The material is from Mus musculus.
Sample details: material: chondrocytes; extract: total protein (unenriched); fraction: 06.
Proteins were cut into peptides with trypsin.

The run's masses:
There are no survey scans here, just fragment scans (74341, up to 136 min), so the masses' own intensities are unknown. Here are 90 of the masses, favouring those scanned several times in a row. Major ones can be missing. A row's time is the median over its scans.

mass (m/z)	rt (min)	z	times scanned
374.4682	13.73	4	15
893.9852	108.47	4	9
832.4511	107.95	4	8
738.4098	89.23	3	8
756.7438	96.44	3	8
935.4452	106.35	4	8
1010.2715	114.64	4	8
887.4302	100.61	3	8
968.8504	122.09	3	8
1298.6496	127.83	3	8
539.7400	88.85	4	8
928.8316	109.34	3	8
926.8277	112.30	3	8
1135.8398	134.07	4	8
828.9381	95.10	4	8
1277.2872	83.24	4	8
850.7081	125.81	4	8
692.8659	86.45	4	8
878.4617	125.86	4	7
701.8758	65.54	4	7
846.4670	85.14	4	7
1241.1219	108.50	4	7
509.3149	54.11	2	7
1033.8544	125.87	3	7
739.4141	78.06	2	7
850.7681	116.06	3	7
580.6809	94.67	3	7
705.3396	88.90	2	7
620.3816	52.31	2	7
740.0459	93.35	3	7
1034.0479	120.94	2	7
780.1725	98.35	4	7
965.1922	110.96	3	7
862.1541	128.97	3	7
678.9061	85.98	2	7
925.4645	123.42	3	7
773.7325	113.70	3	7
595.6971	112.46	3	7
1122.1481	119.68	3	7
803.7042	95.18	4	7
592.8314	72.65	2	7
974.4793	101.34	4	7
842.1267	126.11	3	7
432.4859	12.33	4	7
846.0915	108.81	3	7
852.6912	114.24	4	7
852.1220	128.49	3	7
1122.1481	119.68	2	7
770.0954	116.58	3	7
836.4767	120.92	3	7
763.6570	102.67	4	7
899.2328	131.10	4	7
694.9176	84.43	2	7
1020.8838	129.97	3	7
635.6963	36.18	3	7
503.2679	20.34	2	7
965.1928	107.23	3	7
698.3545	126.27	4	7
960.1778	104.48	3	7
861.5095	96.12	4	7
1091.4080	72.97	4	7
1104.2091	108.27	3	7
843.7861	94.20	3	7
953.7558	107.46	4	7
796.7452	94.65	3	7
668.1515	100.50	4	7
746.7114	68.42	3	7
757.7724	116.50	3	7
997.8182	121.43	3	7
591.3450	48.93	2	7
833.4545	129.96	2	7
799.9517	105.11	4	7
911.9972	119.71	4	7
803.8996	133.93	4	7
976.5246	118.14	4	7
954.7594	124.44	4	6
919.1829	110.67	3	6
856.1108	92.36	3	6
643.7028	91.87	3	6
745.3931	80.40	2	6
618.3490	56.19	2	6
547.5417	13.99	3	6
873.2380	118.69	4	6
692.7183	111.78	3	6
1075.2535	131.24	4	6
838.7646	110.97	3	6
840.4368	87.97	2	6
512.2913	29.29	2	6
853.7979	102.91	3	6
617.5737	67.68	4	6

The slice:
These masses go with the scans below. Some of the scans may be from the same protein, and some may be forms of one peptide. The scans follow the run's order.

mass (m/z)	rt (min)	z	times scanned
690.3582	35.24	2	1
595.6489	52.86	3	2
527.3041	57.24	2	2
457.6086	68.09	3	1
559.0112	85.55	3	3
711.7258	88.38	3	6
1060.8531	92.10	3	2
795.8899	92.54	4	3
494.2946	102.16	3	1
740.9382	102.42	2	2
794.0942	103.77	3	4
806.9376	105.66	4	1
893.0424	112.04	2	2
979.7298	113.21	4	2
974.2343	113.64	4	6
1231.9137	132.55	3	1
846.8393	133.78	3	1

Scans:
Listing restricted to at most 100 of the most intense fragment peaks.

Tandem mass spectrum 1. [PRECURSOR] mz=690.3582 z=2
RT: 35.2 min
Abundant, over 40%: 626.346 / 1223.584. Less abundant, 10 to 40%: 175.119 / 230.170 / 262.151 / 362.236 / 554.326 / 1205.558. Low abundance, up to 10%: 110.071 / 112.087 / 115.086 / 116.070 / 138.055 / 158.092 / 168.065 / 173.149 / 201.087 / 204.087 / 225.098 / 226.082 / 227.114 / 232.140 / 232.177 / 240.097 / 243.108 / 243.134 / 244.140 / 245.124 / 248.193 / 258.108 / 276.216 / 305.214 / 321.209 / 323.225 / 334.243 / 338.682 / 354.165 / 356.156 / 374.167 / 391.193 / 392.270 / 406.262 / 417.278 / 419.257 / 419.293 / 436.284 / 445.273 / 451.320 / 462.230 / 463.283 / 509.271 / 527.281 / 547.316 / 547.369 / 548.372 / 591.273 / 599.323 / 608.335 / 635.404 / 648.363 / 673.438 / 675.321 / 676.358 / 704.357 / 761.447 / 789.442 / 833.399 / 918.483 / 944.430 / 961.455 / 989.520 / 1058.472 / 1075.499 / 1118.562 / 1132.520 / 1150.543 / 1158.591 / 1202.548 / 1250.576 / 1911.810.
Proposed sequence: (+304.21)-NQELEAESR (prob. 0.99)
Matched peaks: y1 at 175.12; y2 at 262.15; y3 at 391.19; y4 at 462.23; y5 at 591.27; y6 at 704.36; y7 at 833.40; y8 at 961.46; b1 at 419.26; b2 at 547.32; b3 at 676.36; b4 at 789.44; b5 at 918.48; b6 at 989.52; b7 at 1118.56; y1-NH3 at 158.09; y2-H2O at 244.14; y2-NH3 at 245.12; y3-NH3 at 374.17; y8-NH3 at 944.43; a3 at 648.36; a4 at 761.45; immonium R-NH3 at 112.09; intact tag at 305.21

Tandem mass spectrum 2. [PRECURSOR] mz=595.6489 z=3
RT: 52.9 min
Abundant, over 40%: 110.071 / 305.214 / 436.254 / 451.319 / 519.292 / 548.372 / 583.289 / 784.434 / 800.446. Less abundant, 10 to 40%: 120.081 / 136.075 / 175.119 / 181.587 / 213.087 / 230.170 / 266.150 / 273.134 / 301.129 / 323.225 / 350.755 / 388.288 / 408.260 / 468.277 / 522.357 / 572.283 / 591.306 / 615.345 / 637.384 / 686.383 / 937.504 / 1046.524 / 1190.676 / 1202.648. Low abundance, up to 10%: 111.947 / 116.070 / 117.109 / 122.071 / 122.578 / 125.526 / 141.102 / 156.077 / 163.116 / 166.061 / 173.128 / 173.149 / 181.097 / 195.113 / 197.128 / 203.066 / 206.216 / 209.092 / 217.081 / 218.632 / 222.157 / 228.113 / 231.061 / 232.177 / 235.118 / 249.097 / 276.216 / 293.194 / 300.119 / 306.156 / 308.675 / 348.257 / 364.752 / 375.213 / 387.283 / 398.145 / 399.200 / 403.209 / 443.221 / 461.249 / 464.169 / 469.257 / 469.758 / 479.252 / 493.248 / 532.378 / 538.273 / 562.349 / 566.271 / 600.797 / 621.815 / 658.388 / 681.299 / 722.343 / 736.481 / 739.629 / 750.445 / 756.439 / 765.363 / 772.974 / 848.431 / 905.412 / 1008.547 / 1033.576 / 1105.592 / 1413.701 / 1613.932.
Proposed sequence: (+304.21)-MM(+15.99)PPAHYDAK(+304.21) (prob. 0.99)
Matched peaks: y1 at 451.32; y2 at 522.36; y3 at 637.38; y4 at 800.45; y5 at 937.50; y5 2+ at 469.26; y6 at 1008.55; y7 at 1105.59; y8 at 1202.65; b1 at 436.25; b2 at 583.29; b5 at 848.43; b6 2+ at 493.25; b2-CH4SO at 519.29; b5-CH4SO at 784.43; a1 at 408.26; internal PPA at 266.15; internal PAH at 306.16; internal PPAH at 403.21; internal PPAHY at 566.27; internal PPAHYD at 681.30; immonium H at 110.07; immonium Y at 136.08; intact tag at 305.21

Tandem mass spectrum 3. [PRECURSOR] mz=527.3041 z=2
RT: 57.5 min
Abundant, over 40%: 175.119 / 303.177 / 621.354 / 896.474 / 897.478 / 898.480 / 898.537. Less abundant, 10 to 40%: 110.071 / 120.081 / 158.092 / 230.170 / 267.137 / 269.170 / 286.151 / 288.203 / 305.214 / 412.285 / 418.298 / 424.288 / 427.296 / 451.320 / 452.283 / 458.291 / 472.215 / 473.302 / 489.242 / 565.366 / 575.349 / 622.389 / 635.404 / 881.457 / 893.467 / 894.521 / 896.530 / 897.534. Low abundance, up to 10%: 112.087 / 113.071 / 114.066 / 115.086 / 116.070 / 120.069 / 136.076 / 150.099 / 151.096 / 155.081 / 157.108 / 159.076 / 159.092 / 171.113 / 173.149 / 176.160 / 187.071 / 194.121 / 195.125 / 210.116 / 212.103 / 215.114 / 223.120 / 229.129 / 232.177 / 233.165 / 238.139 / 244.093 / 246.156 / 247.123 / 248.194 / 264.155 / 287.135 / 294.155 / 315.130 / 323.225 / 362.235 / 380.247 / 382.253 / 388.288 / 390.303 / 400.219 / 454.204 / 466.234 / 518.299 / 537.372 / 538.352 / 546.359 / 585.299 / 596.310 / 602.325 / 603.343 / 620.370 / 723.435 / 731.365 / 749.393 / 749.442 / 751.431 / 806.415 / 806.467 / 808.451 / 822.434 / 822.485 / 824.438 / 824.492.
Proposed sequence: (+304.21)-FIGEGAR (prob. 0.99)
Matched peaks: y1 at 175.12; y2 at 246.16; y3 at 303.18; y5 at 489.24; y6 at 602.33; b1 at 452.28; b2 at 565.37; b3 at 622.39; b4 at 751.43; b5 at 808.45; y1-H2O at 157.11; y1-NH3 at 158.09; y2-NH3 at 229.13; y3-NH3 at 286.15; y5-NH3 at 472.22; y6-NH3 at 585.30; a1 at 424.29; a2 at 537.37; a4 at 723.44; prec-H2O 2+ at 518.30; internal GEG at 244.09; internal GEGA at 315.13; immonium R-NH3 at 112.09; immonium F at 120.08; intact tag at 305.21

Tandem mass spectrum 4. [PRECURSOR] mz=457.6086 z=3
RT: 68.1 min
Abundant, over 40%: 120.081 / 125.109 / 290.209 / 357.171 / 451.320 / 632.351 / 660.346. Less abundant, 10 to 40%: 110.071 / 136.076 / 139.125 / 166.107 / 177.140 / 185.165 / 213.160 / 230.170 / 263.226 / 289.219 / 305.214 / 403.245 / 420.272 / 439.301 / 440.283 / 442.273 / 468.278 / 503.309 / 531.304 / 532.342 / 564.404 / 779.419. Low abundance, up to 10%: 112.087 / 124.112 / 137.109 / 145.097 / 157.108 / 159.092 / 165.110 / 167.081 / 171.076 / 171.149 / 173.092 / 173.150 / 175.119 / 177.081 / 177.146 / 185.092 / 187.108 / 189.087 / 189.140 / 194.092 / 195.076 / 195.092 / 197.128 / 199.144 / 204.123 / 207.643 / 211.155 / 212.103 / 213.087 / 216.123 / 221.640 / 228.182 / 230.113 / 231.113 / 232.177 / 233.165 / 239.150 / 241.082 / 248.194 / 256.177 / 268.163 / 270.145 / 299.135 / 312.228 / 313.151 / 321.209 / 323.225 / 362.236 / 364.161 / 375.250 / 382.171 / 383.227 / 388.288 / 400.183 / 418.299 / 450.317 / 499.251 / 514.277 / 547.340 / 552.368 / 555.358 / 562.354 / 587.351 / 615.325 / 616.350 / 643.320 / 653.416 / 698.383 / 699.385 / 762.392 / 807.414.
Proposed sequence: RVFQEFIK(+304.21) (prob. 0.99)
Matched peaks: y1 at 451.32; y2 at 564.40; b2 at 256.18; b3 at 403.25; b4 at 531.30; b5 at 660.35; b6 at 807.41; b2-NH3 at 239.15; b2-NH3 2+ at 120.08; b4-NH3 at 514.28; b5-NH3 at 643.32; a2 at 228.18; a3 at 375.25; a4 at 503.31; a5 at 632.35; a6 at 779.42; immonium R-NH3 at 112.09; intact tag at 305.21

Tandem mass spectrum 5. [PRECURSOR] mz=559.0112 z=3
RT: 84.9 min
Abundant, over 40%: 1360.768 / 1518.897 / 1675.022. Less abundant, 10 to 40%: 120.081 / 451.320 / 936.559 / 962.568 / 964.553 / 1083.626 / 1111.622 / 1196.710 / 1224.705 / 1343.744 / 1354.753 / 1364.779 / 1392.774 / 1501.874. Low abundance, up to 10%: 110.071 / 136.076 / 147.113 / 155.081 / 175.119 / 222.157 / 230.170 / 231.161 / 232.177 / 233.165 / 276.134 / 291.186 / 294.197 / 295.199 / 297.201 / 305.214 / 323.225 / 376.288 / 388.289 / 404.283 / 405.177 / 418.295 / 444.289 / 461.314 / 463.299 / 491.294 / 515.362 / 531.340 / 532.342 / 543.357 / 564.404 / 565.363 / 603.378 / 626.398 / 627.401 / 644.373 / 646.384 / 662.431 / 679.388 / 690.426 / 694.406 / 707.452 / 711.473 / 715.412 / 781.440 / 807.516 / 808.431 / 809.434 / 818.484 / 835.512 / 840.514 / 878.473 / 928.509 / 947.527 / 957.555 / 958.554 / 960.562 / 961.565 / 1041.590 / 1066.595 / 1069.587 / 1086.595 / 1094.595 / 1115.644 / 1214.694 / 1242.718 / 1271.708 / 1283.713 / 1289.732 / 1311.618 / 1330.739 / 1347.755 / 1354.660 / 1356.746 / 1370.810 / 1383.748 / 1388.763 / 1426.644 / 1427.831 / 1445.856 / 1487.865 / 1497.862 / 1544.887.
Compared with scan 4, this peptide measures about 304.21 Da heavier. Recurring here: that scan's y1 and y2. Shifted by that mass: that scan's b3 to 707.45, b4 to 835.51, b5 to 964.55, b6 to 1111.62.
Proposed sequence: (+304.21)-RVFQEFIK(+304.21) (prob. 0.99)
Matched peaks: y1 at 451.32; y2 at 564.40; y3 at 711.47; y4 at 840.51; y6 at 1115.64; b1 at 461.31; b1 2+ at 231.16; b3 at 707.45; b4 at 835.51; b5 at 964.55; b6 at 1111.62; b7 at 1224.71; y7-H2O at 1196.71; b2-NH3 at 543.36; b3-NH3 at 690.43; b4-NH3 at 818.48; b5-NH3 at 947.53; b6-NH3 at 1094.60; a4 at 807.52; a5 at 936.56; a6 at 1083.63; prec at 1675.02; internal FQE at 405.18; immonium F at 120.08; intact tag at 305.21

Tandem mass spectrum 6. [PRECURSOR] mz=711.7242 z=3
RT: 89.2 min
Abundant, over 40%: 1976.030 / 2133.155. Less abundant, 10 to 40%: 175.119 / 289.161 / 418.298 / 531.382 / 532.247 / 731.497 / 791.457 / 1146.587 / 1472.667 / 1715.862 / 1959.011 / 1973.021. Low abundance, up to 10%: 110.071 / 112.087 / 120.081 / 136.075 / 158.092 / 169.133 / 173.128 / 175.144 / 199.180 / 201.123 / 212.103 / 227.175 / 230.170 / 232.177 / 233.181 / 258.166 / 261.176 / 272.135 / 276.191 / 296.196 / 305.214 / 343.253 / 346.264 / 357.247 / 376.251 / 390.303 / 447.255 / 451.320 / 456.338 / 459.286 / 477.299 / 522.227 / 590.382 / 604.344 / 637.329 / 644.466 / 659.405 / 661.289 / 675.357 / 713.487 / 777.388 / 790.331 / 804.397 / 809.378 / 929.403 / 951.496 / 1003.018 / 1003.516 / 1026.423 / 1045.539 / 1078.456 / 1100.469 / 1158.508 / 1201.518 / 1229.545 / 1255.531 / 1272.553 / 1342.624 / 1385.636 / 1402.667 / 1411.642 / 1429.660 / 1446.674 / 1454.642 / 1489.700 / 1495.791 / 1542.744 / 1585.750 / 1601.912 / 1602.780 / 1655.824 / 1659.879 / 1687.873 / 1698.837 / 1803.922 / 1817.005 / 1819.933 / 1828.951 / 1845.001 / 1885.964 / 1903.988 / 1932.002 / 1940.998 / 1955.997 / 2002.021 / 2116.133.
Proposed sequence: (+304.21)-ILISLATGNREEGGENR (prob. 0.99)
Matched peaks: y1 at 175.12; y2 at 289.16; y5 at 532.25; y6 at 661.29; y7 at 790.33; y13 at 1402.67; y14 at 1489.70; y15 at 1602.78; y16 at 1715.86; b1 at 418.30; b2 at 531.38; b3 at 644.47; b4 at 731.50; b12 at 1601.91; b15 at 1845.00; y1-NH3 at 158.09; y2-NH3 at 272.14; y8-NH3 at 929.40; y9-NH3 2+ at 522.23; y10-NH3 at 1100.47; y11-NH3 at 1201.52; y12-NH3 at 1272.55; y13-NH3 at 1385.64; y14-NH3 at 1472.67; y15-NH3 at 1585.75; y16-NH3 at 1698.84; b4-H2O at 713.49; a1 at 390.30; a15 at 1817.01; prec at 2133.16; immonium R-NH3 at 112.09; intact tag at 305.21
Probably co-isolated: (+304.21)-ATISNPVTGALETVHYR (3+), giving b2 at 477.30; b3 at 590.38; y5 at 675.36; b5 at 791.46; y6 at 804.40; y9 at 1045.54; y10 at 1146.59

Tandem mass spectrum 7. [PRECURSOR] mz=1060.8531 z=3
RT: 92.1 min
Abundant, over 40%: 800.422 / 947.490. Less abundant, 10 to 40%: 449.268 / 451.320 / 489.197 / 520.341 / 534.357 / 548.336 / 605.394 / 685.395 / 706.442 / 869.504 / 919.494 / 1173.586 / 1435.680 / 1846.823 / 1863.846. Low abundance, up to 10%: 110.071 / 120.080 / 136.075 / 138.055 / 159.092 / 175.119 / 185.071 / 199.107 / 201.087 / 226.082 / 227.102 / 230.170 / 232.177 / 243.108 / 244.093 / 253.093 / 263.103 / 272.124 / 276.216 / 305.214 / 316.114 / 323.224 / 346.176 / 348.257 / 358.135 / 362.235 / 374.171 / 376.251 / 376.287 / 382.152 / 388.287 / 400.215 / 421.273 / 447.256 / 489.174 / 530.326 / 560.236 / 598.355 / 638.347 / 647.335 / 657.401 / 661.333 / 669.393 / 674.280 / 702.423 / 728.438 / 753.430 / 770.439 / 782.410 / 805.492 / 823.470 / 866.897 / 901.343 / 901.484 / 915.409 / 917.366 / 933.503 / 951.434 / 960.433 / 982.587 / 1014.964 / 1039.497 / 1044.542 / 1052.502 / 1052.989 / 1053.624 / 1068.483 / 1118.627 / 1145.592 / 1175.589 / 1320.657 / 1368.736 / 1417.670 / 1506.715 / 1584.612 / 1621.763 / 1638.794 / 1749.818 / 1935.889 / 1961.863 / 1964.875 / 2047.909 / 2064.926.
Proposed sequence: (+304.21)-GSVHDFPEFDANQDAEALYTAM(+15.99)K(+304.21) (prob. 0.99)
Matched peaks: y1 at 451.32; y2 at 598.36; y3 at 669.39; y4 at 770.44; y5 at 933.50; b1 at 362.24; b2 at 449.27; b3 at 548.34; b4 at 685.40; b5 at 800.42; b6 at 947.49; b7 at 1044.54; b8 at 1173.59; b9 at 1320.66; b10 at 1435.68; b11 at 1506.72; b14 at 1863.85; y2-CH4SO at 534.36; y3-CH4SO at 605.39; y4-CH4SO at 706.44; y5-CH4SO at 869.50; y6-CH4SO at 982.59; y7-CH4SO at 1053.62; y10-CH4SO at 1368.74; b3-H2O at 530.33; b5-H2O at 782.41; b10-H2O at 1417.67; b14-NH3 at 1846.82; a2 at 421.27; a3 at 520.34; a4 at 657.40; a6 at 919.49; a8 at 1145.59; internal PE-CO at 199.11; internal AE at 201.09; internal PE at 227.10; internal NQ at 243.11; internal QD at 244.09; internal HD at 253.09; internal DF at 263.10; internal AEA at 272.12; internal DAE at 316.11; internal NQD at 358.14; internal FPE at 374.17; internal DFPE at 489.20; internal PEFDA at 560.24; internal PEFDAN at 674.28; immonium H at 110.07; immonium F at 120.08; immonium Y at 136.08; intact tag at 305.21

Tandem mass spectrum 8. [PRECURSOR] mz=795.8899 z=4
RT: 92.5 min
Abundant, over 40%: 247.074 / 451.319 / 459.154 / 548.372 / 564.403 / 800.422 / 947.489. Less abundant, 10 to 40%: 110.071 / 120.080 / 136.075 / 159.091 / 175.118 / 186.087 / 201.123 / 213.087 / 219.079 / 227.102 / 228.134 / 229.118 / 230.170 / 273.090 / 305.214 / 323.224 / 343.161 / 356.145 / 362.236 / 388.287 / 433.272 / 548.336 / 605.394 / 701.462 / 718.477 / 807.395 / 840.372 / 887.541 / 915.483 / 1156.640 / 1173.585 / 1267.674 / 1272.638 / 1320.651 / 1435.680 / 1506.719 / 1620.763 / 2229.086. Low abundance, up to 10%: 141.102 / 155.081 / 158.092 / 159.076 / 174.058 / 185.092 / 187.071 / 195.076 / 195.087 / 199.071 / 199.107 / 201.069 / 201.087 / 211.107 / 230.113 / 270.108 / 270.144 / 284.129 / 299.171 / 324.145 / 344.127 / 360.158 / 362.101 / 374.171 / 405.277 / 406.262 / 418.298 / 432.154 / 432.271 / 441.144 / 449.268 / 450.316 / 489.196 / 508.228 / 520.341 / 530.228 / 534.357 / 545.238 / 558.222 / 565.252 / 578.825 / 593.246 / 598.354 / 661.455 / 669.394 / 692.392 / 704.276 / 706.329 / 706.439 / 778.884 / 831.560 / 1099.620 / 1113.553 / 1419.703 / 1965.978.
The same neutral mass as scan 7, at another charge and at about the same time. Recurring here: that scan's b6, b8, b9, b10, b11, y1, y2 and y3.
Proposed sequence: (+304.21)-GSVHDFPEFDANQDAEALYTAM(+15.99)K(+304.21) (prob. 0.99)
Matched peaks: y1 at 451.32; y2 at 598.35; y3 at 669.39; b1 at 362.24; b2 at 449.27; b3 at 548.34; b5 at 800.42; b6 at 947.49; b8 at 1173.59; b9 at 1320.65; b10 at 1435.68; b11 at 1506.72; b12 at 1620.76; y2-CH4SO at 534.36; y3-CH4SO at 605.39; y4-CH4SO at 706.44; y5-H2O at 915.48; y7-H2O at 1099.62; a3 at 520.34; internal DFP at 360.16; internal FPE at 374.17; internal DFPE at 489.20; immonium H at 110.07; immonium F at 120.08; immonium Y at 136.08; intact tag at 305.21
Probably co-isolated: (+304.21)-GAPPSSNIEDFHGLLPK(+304.21) (3+), giving b2 at 433.27; y2 at 548.37; y3 at 661.46; y5 at 831.56; b10 at 1272.64; b11 at 1419.70

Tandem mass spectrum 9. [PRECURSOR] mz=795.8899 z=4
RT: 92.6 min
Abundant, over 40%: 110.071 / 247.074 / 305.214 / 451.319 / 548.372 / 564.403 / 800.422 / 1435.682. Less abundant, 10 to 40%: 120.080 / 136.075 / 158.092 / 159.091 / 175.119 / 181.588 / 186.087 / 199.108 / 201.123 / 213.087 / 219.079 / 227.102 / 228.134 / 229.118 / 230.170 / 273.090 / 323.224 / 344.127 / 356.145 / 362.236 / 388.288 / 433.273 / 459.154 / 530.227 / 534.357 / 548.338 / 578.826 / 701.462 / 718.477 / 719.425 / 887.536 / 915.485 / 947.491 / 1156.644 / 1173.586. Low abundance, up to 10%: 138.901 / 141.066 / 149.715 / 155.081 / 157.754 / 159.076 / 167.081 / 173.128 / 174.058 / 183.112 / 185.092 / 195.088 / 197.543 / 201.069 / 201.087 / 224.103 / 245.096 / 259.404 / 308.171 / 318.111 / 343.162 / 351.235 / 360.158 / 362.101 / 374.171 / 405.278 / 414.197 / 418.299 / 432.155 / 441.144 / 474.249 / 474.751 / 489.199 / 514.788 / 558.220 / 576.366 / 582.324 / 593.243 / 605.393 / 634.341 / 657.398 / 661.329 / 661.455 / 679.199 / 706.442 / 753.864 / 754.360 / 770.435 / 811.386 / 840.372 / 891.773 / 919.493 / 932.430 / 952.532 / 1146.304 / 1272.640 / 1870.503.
The same precursor as scan 8 and at about the same time. Shared peaks include scan 8's b1, b3, b5, b6, b8, b10 and y1.
Proposed sequence: (+304.21)-GSVHDFPEFDANQDAEALYTAM(+15.99)K(+304.21) (prob. 0.90)
Matched peaks: y1 at 451.32; y4 at 770.44; b1 at 362.24; b3 at 548.34; b5 at 800.42; b6 at 947.49; b6 2+ at 474.25; b8 at 1173.59; b10 at 1435.68; b11 2+ at 753.86; b14 2+ at 932.43; y2-CH4SO at 534.36; y3-CH4SO at 605.39; y4-CH4SO at 706.44; y5-H2O at 915.49; y6-H2O 2+ at 514.79; a6 at 919.49; internal DFP at 360.16; internal FPE at 374.17; internal DFPE at 489.20; immonium H at 110.07; immonium F at 120.08; immonium Y at 136.08; intact tag at 305.21; b6 2+ isotope at 474.75; b11 2+ isotope at 754.36

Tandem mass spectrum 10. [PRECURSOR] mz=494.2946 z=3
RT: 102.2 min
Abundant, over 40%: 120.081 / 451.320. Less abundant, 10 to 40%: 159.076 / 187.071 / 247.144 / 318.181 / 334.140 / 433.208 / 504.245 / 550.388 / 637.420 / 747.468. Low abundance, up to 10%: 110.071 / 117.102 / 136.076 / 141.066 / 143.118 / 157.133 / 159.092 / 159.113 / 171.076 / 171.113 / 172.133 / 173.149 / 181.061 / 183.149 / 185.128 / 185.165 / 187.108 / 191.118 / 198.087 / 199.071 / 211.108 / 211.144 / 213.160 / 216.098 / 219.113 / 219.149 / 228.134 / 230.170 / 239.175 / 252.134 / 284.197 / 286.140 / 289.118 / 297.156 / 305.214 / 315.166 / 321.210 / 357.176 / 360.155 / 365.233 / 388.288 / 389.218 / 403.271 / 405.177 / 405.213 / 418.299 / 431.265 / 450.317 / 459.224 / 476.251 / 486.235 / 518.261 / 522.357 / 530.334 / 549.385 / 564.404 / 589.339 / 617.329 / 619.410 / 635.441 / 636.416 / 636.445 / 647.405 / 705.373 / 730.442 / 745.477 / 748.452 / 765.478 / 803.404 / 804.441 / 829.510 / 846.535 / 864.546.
Proposed sequence: DAFVAIVQSVK(+304.21) (prob. 0.99)
Matched peaks: y1 at 451.32; y2 at 550.39; y3 at 637.42; y4 at 765.48; y5 at 864.55; b2 at 187.07; b3 at 334.14; b4 at 433.21; b5 at 504.25; b6 at 617.33; y3-H2O at 619.41; y4-H2O at 747.47; y4-NH3 at 748.45; y5-H2O at 846.54; b5-H2O at 486.24; a2 at 159.08; a4 at 405.21; a5 at 476.25; a6 at 589.34; internal VA-CO at 143.12; internal AI-CO at 157.13; internal SV-CO at 159.11; internal VA at 171.11; internal AI at 185.13; internal IV-CO at 185.17; internal SV at 187.11; internal AF-CO at 191.12; internal QS-H2O at 198.09; internal IV at 213.16; internal QS at 216.10; internal AF at 219.11; internal FV-CO at 219.15; internal VQ at 228.13; internal FV at 247.14; internal VAI at 284.20; internal VQS-H2O at 297.16; internal VQS at 315.17; internal AFV at 318.18; internal AFVA at 389.22; internal FVAI at 431.27; immonium F at 120.08; intact tag at 305.21

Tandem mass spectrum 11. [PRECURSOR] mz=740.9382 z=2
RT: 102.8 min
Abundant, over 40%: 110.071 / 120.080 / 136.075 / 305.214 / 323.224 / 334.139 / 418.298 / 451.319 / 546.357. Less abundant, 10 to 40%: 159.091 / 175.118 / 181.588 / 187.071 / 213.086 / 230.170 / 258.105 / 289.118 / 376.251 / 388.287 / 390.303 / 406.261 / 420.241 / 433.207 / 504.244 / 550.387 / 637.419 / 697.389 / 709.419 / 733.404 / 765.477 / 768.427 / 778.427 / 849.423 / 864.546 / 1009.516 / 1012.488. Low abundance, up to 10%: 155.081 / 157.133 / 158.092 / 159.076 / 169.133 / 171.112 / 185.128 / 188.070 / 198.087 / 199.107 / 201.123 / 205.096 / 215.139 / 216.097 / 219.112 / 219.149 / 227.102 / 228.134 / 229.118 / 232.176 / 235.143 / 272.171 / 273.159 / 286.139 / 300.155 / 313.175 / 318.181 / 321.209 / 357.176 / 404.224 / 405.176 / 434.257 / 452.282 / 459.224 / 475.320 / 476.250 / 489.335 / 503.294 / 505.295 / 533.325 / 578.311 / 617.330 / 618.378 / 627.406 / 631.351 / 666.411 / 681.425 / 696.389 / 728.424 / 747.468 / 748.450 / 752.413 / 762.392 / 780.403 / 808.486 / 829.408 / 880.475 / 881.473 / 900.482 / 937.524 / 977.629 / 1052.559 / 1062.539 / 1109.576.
The same neutral mass as scan 10, in a different charge state. Recurring here: that scan's b4, b5, b6, y1, y2, y3, y4 and y5.
Proposed sequence: DAFVAIVQSVK(+304.21) (prob. 0.99)
Matched peaks: y1 at 451.32; y2 at 550.39; y3 at 637.42; y4 at 765.48; y5 at 864.55; y6 at 977.63; b2 at 187.07; b3 at 334.14; b4 at 433.21; b5 at 504.24; b6 at 617.33; y4-H2O at 747.47; y4-NH3 at 748.45; a2 at 159.08; a5 at 476.25; internal AFV at 318.18; immonium F at 120.08; intact tag at 305.21

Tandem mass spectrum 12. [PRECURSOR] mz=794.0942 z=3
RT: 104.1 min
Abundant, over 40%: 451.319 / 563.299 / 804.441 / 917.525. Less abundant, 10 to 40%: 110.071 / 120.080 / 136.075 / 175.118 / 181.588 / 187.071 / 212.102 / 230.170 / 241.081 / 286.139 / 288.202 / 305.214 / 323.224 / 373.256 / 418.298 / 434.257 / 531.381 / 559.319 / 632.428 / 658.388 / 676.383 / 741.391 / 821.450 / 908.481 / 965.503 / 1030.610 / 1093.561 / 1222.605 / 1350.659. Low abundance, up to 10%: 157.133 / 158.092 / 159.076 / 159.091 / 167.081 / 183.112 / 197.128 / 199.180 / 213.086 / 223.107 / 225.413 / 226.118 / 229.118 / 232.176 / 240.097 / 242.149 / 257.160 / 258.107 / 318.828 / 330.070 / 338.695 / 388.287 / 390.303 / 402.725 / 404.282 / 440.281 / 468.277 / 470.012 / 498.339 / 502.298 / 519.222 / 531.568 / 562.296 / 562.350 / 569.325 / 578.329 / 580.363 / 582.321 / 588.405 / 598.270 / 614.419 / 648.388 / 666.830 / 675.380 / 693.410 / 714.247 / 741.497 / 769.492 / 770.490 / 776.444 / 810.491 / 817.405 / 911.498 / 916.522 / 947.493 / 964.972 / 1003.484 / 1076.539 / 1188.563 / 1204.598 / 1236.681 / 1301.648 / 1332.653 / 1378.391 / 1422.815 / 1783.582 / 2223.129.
Proposed sequence: (+304.21)-EELQLLQEQGSYVGEVVR (prob. 0.99)
Matched peaks: y1 at 175.12; y3 at 373.26; y4 at 502.30; y5 at 559.32; y6 at 658.39; y7 at 821.45; y8 at 908.48; y9 at 965.50; y10 at 1093.56; y11 at 1222.61; y12 at 1350.66; b1 at 434.26; b2 at 563.30; b3 at 676.38; b4 at 804.44; b5 at 917.53; b6 at 1030.61; y1-NH3 at 158.09; y2-NH3 at 257.16; y9-H2O at 947.49; y10-NH3 at 1076.54; y11-H2O at 1204.60; y12-H2O at 1332.65; y12-H2O 2+ at 666.83; a3 at 648.39; a4 at 776.44; internal GE-CO at 159.08; internal GE at 187.07; internal EV at 229.12; internal QE-H2O at 240.10; internal LQ at 242.15; internal QE at 258.11; internal VGE at 286.14; immonium Y at 136.08; intact tag at 305.21

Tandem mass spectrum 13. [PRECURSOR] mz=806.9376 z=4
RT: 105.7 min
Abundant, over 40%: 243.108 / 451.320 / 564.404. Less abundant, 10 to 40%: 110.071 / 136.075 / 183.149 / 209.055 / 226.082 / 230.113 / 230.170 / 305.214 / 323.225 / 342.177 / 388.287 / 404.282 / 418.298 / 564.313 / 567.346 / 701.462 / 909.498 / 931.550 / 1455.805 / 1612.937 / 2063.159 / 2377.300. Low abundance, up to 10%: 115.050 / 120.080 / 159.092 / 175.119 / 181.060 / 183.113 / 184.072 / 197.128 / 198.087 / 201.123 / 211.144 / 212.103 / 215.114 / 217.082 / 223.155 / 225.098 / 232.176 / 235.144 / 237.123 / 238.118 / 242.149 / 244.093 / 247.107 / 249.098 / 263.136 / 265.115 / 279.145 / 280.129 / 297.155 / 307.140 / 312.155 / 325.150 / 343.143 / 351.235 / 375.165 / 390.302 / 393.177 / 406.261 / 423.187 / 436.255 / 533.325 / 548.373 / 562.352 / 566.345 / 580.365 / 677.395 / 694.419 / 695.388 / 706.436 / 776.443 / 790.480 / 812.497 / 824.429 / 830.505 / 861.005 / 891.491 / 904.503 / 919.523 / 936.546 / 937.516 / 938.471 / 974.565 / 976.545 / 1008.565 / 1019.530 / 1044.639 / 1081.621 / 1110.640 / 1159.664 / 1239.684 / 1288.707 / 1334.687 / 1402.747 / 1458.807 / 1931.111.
Proposed sequence: unidentified
A peptide near this m/z would explain some peaks: (+304.21)-MQILEGWK(+304.21) (2+), giving y1 at 451.32; b2 at 564.31; b3 at 677.40; y3 at 694.42; b4 at 790.48; b5 at 919.52; y5 at 936.55; b6 at 976.55

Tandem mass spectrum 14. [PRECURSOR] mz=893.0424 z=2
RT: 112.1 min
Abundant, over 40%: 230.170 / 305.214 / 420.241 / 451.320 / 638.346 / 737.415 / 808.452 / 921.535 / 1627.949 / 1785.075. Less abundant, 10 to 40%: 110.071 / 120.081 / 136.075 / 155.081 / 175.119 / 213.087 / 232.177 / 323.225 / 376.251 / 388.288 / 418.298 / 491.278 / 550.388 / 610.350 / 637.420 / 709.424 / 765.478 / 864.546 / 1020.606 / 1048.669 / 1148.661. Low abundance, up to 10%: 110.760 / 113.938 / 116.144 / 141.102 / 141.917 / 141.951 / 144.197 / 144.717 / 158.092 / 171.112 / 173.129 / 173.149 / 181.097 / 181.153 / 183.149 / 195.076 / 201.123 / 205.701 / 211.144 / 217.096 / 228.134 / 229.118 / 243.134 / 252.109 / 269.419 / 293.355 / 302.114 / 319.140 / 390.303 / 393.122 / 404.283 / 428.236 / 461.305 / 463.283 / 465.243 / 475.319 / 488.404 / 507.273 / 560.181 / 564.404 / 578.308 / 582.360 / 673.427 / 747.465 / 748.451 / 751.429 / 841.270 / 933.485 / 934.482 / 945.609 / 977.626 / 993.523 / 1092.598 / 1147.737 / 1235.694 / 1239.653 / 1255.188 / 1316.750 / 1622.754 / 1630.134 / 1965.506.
Compared with scan 10, this peptide measures about 304.21 Da heavier. The peaks in common include scan 10's y1, y2, y3, y4 and y5. Shifted by that mass: scan 10's b2 to 491.28, b3 to 638.35, b4 to 737.42, b5 to 808.45, b6 to 921.54.
Proposed sequence: (+304.21)-DAFVAIVQSVK(+304.21) (prob. 0.99)
Matched peaks: y1 at 451.32; y2 at 550.39; y3 at 637.42; y4 at 765.48; y5 at 864.55; y6 at 977.63; y7 at 1048.67; y8 at 1147.74; b1 at 420.24; b2 at 491.28; b3 at 638.35; b4 at 737.42; b5 at 808.45; b6 at 921.54; b7 at 1020.61; b8 at 1148.66; b9 at 1235.69; y4-H2O at 747.47; y4-NH3 at 748.45; b10-H2O at 1316.75; a2 at 463.28; a3 at 610.35; a4 at 709.42; prec at 1785.08; internal VA at 171.11; internal VQ at 228.13; immonium F at 120.08; intact tag at 305.21

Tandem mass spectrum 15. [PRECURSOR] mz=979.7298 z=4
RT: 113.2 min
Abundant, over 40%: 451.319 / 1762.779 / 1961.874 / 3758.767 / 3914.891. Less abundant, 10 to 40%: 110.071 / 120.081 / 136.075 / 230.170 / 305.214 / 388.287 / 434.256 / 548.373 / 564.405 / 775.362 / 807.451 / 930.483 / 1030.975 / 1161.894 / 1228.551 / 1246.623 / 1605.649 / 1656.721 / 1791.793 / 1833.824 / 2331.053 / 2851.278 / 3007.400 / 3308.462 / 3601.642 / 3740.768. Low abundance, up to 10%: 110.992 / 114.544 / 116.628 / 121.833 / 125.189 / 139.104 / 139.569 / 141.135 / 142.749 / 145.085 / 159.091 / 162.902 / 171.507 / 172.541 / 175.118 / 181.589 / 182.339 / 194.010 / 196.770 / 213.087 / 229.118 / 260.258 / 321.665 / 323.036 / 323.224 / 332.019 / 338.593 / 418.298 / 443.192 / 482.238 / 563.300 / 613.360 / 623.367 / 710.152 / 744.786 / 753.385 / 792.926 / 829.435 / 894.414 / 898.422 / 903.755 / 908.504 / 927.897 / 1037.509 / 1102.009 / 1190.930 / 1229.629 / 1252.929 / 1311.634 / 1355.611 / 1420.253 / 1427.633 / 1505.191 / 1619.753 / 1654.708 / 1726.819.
Proposed sequence: (+304.21)-EEGGENRDQAQEDAQVAAEILEIADTPSGDK(+304.21) + a sodium ion in place of a proton (+21.982 Da) (site open) (prob. 0.40)
Matched peaks: y1 at 451.32; y3 at 623.37; y5 at 807.45; y6 at 908.50; y9 at 1229.63; y12 2+ at 792.93; y26 3+ at 1037.51; b1 at 434.26; b2 at 563.30; b13 at 1762.78; b14 at 1833.82; b15 at 1961.87; b16 2+ at 1030.98; b18 2+ at 1102.01; internal DQAQ at 443.19; intact tag at 305.21

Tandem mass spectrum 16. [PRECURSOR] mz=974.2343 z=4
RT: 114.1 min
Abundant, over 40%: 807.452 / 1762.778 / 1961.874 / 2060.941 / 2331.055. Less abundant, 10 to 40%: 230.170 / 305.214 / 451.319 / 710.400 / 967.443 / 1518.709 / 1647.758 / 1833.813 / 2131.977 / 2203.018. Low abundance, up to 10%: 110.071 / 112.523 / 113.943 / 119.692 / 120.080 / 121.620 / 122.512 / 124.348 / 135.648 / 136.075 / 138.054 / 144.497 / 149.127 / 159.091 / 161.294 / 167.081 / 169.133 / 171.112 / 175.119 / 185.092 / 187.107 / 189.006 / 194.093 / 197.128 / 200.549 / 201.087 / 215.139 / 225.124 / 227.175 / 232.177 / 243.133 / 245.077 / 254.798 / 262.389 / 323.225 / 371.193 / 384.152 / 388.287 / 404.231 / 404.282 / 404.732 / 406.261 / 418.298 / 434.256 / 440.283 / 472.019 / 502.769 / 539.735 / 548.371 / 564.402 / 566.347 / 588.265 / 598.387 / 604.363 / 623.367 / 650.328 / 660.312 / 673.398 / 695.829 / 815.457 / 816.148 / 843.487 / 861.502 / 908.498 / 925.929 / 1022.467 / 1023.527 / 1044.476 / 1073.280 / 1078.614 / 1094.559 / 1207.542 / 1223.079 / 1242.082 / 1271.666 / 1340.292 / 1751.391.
Proposed sequence: (+304.21)-EEGGENRDQAQEDAQVAAEILEIADTPSGDK(+304.21) (prob. 0.99)
Matched peaks: y1 at 451.32; y2 at 566.35; y3 at 623.37; y4 at 710.40; y5 at 807.45; y5 2+ at 404.23; y6 at 908.50; y7 at 1023.53; y8 at 1094.56; b1 at 434.26; b9 2+ at 660.31; b10 2+ at 695.83; b11 at 1518.71; b12 at 1647.76; b13 at 1762.78; b14 at 1833.81; b15 at 1961.87; b16 at 2060.94; b17 at 2131.98; b18 at 2203.02; b20 2+ at 1223.08; b16-NH3 2+ at 1022.47; a1 at 406.26; internal PS-H2O at 167.08; internal VA at 171.11; internal PS at 185.09; internal AE at 201.09; internal EI-CO at 215.14; internal EI-H2O at 225.12; internal IL at 227.18; internal EI at 243.13; internal ED at 245.08; internal VAAE at 371.19; intact tag at 305.21

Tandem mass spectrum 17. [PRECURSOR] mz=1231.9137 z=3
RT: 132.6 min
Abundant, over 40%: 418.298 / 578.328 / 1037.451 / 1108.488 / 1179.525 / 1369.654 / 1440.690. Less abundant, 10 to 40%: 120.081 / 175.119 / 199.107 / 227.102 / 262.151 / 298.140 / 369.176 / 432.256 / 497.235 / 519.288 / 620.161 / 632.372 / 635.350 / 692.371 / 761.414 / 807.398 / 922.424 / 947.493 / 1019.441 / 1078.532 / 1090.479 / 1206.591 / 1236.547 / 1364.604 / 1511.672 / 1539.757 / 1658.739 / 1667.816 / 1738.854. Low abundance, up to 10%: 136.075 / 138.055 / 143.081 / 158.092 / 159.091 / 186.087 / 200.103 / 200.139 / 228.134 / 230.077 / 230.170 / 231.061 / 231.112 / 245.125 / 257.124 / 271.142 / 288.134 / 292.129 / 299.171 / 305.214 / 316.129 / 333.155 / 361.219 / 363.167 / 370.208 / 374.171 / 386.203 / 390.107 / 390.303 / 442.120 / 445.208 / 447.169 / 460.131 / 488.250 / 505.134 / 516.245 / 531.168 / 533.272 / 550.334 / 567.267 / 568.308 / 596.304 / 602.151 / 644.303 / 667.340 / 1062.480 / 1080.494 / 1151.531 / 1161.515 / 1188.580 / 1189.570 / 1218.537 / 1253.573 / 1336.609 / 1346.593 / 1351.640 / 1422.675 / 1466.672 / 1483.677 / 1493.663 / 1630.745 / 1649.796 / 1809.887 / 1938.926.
Proposed sequence: (+304.21)-LC(+57.02)GGDDDAAGQFFPEAAQVAYQMWELSAVSR (prob. 0.99)
Matched peaks: y1 at 175.12; y2 at 262.15; y3 at 361.22; y4 at 432.26; y5 at 519.29; y6 at 632.37; y7 at 761.41; y8 at 947.49; y9 at 1078.53; y10 at 1206.59; y11 at 1369.65; y12 at 1440.69; y13 at 1539.76; y14 at 1667.82; y15 at 1738.85; y16 at 1809.89; y17 at 1938.93; b1 at 418.30; b2 at 578.33; b3 at 635.35; b4 at 692.37; b5 at 807.40; b6 at 922.42; b7 at 1037.45; b8 at 1108.49; b9 at 1179.53; b10 at 1236.55; b11 at 1364.60; b12 at 1511.67; b13 at 1658.74; y1-NH3 at 158.09; y2-NH3 at 245.13; y10-H2O at 1188.58; y10-NH3 at 1189.57; y11-H2O at 1351.64; y12-H2O at 1422.68; y14-H2O at 1649.80; b7-H2O at 1019.44; b8-H2O at 1090.48; b9-H2O at 1161.52; b10-H2O at 1218.54; b11-H2O at 1346.59; b12-H2O at 1493.66; a1 at 390.30; a2 at 550.33; a8 at 1080.49; a9 at 1151.53; a11 at 1336.61; a12 at 1483.68; a13 at 1630.75; internal AA at 143.08; internal GQ at 186.09; internal PE-CO at 199.11; internal AQ at 200.10; internal QV-CO at 200.14; internal PE at 227.10; internal QV at 228.13; internal GGD at 230.08; internal DD at 231.06; internal AGQ at 257.12; internal AAQ at 271.14; internal WE-CO at 288.13; internal YQ at 292.13; internal PEA at 298.14; internal AQV at 299.17; internal WE at 316.13; internal GQF at 333.16; internal AYQ at 363.17; internal PEAA at 369.18; internal AAQV at 370.21; internal FPE at 374.17; internal C(+57.02)GGD at 390.11; internal FPEA at 445.21; internal MWE at 447.17; internal PEAAQ at 497.24; internal WELS at 516.25; internal PEAAQV at 596.30; immonium F at 120.08; immonium Y at 136.08; immonium W at 159.09; intact tag at 305.21

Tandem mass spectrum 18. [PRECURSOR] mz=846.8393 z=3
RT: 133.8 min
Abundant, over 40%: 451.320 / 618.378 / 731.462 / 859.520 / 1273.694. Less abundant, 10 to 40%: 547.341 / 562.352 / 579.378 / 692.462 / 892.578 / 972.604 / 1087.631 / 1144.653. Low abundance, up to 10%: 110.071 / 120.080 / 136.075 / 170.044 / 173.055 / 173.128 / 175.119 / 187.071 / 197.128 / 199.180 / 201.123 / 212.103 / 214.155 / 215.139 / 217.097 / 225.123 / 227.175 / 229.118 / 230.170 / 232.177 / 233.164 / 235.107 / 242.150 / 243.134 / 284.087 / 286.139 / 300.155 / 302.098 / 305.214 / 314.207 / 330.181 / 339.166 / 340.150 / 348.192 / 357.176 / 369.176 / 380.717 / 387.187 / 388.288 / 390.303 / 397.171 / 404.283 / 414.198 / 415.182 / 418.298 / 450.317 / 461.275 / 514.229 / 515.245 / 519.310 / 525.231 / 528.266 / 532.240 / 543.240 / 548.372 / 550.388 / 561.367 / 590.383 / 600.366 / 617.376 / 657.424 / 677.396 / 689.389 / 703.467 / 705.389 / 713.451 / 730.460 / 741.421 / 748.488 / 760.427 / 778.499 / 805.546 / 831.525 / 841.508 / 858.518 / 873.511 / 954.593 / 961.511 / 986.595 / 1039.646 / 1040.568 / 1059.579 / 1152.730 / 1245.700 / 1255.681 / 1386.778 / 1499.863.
Proposed sequence: (+304.21)-LEAIQLDGEILFSLLQK(+304.21) (prob. 0.99)
Matched peaks: y1 at 451.32; y2 at 579.38; y3 at 692.46; y4 at 805.55; y5 at 892.58; y6 at 1039.65; y7 at 1152.73; b1 at 418.30; b2 at 547.34; b3 at 618.38; b4 at 731.46; b5 at 859.52; b6 at 972.60; b7 at 1087.63; b8 at 1144.65; b9 at 1273.69; b10 at 1386.78; b11 at 1499.86; y2-H2O at 561.37; y2-NH3 at 562.35; b3-H2O at 600.37; b4-H2O at 713.45; b5-H2O at 841.51; b6-H2O at 954.59; b9-H2O at 1255.68; a1 at 390.30; a3 at 590.38; a4 at 703.47; a5 at 831.53; a9 at 1245.70; internal DG at 173.06; internal SL-CO at 173.13; internal GE at 187.07; internal IL-CO at 199.18; internal SL at 201.12; internal IQ-CO at 214.16; internal EI-CO at 215.14; internal FS-H2O at 217.10; internal EI-H2O at 225.12; internal IL at 227.18; internal LD at 229.12; internal FS at 235.11; internal IQ at 242.15; internal EI at 243.13; internal DGE-H2O at 284.09; internal LDG at 286.14; internal GEI at 300.16; internal DGE at 302.10; internal SLL at 314.21; internal LFS-H2O at 330.18; internal LFS at 348.19; internal QLD at 357.18; internal QLDG at 414.20; internal LDGE at 415.18; internal ILFS at 461.28; immonium F at 120.08; intact tag at 305.21

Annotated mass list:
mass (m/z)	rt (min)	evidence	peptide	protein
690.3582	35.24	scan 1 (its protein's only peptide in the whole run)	(+304.21)-NQELEAESR	Cux1 (rests on one peptide)
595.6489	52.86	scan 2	(+304.21)-MM(+15.99)PPAHYDAK(+304.21)	Anxa6
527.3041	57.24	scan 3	(+304.21)-FIGEGAR	Psmc5
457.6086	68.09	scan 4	RVFQEFIK(+304.21)	Anxa6
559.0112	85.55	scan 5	(+304.21)-RVFQEFIK(+304.21)	Anxa6
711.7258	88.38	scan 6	(+304.21)-ILISLATGNREEGGENR	Anxa6
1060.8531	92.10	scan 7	(+304.21)-GSVHDFPEFDANQDAEALYTAM(+15.99)K(+304.21)	Anxa6
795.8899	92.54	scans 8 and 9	(+304.21)-GSVHDFPEFDANQDAEALYTAM(+15.99)K(+304.21)	Anxa6
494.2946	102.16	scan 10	DAFVAIVQSVK(+304.21)	Anxa6
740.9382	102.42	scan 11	DAFVAIVQSVK(+304.21)	Anxa6
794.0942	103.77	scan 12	(+304.21)-EELQLLQEQGSYVGEVVR	Psmc5
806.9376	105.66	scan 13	unassigned	-
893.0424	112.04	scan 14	(+304.21)-DAFVAIVQSVK(+304.21)	Anxa6
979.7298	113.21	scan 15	(+304.21)-EEGGENRDQAQEDAQVAAEILEIADTPSGDK(+304.21) with a sodium ion in place of a proton (+21.982 Da) (unlocalised) (only a guess)	Anxa6, if the peptide is right
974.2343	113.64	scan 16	(+304.21)-EEGGENRDQAQEDAQVAAEILEIADTPSGDK(+304.21)	Anxa6
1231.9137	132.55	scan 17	(+304.21)-LC(+57.02)GGDDDAAGQFFPEAAQVAYQMWELSAVSR	Anxa6
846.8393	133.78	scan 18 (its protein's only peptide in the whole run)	(+304.21)-LEAIQLDGEILFSLLQK(+304.21)	Tbc1d10a (rests on one peptide)

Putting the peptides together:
- Scans 2, 4, 5, 6, 7, 8, 9, 10, 11, 14, 16 and 17: 7 peptides of Annexin A6 (Anxa6, P14824). These scans cover residues 12-34, 320-350, 433-442, 500-540, 561-568 and 588-598 of its 673 residues. Scan 15 may belong here too.
- Scans 3 and 12: 2 peptides of 26S proteasome regulatory subunit 8 (Psmc5, P62196). These scans cover residues 61-78 and 223-229 of its 406 residues.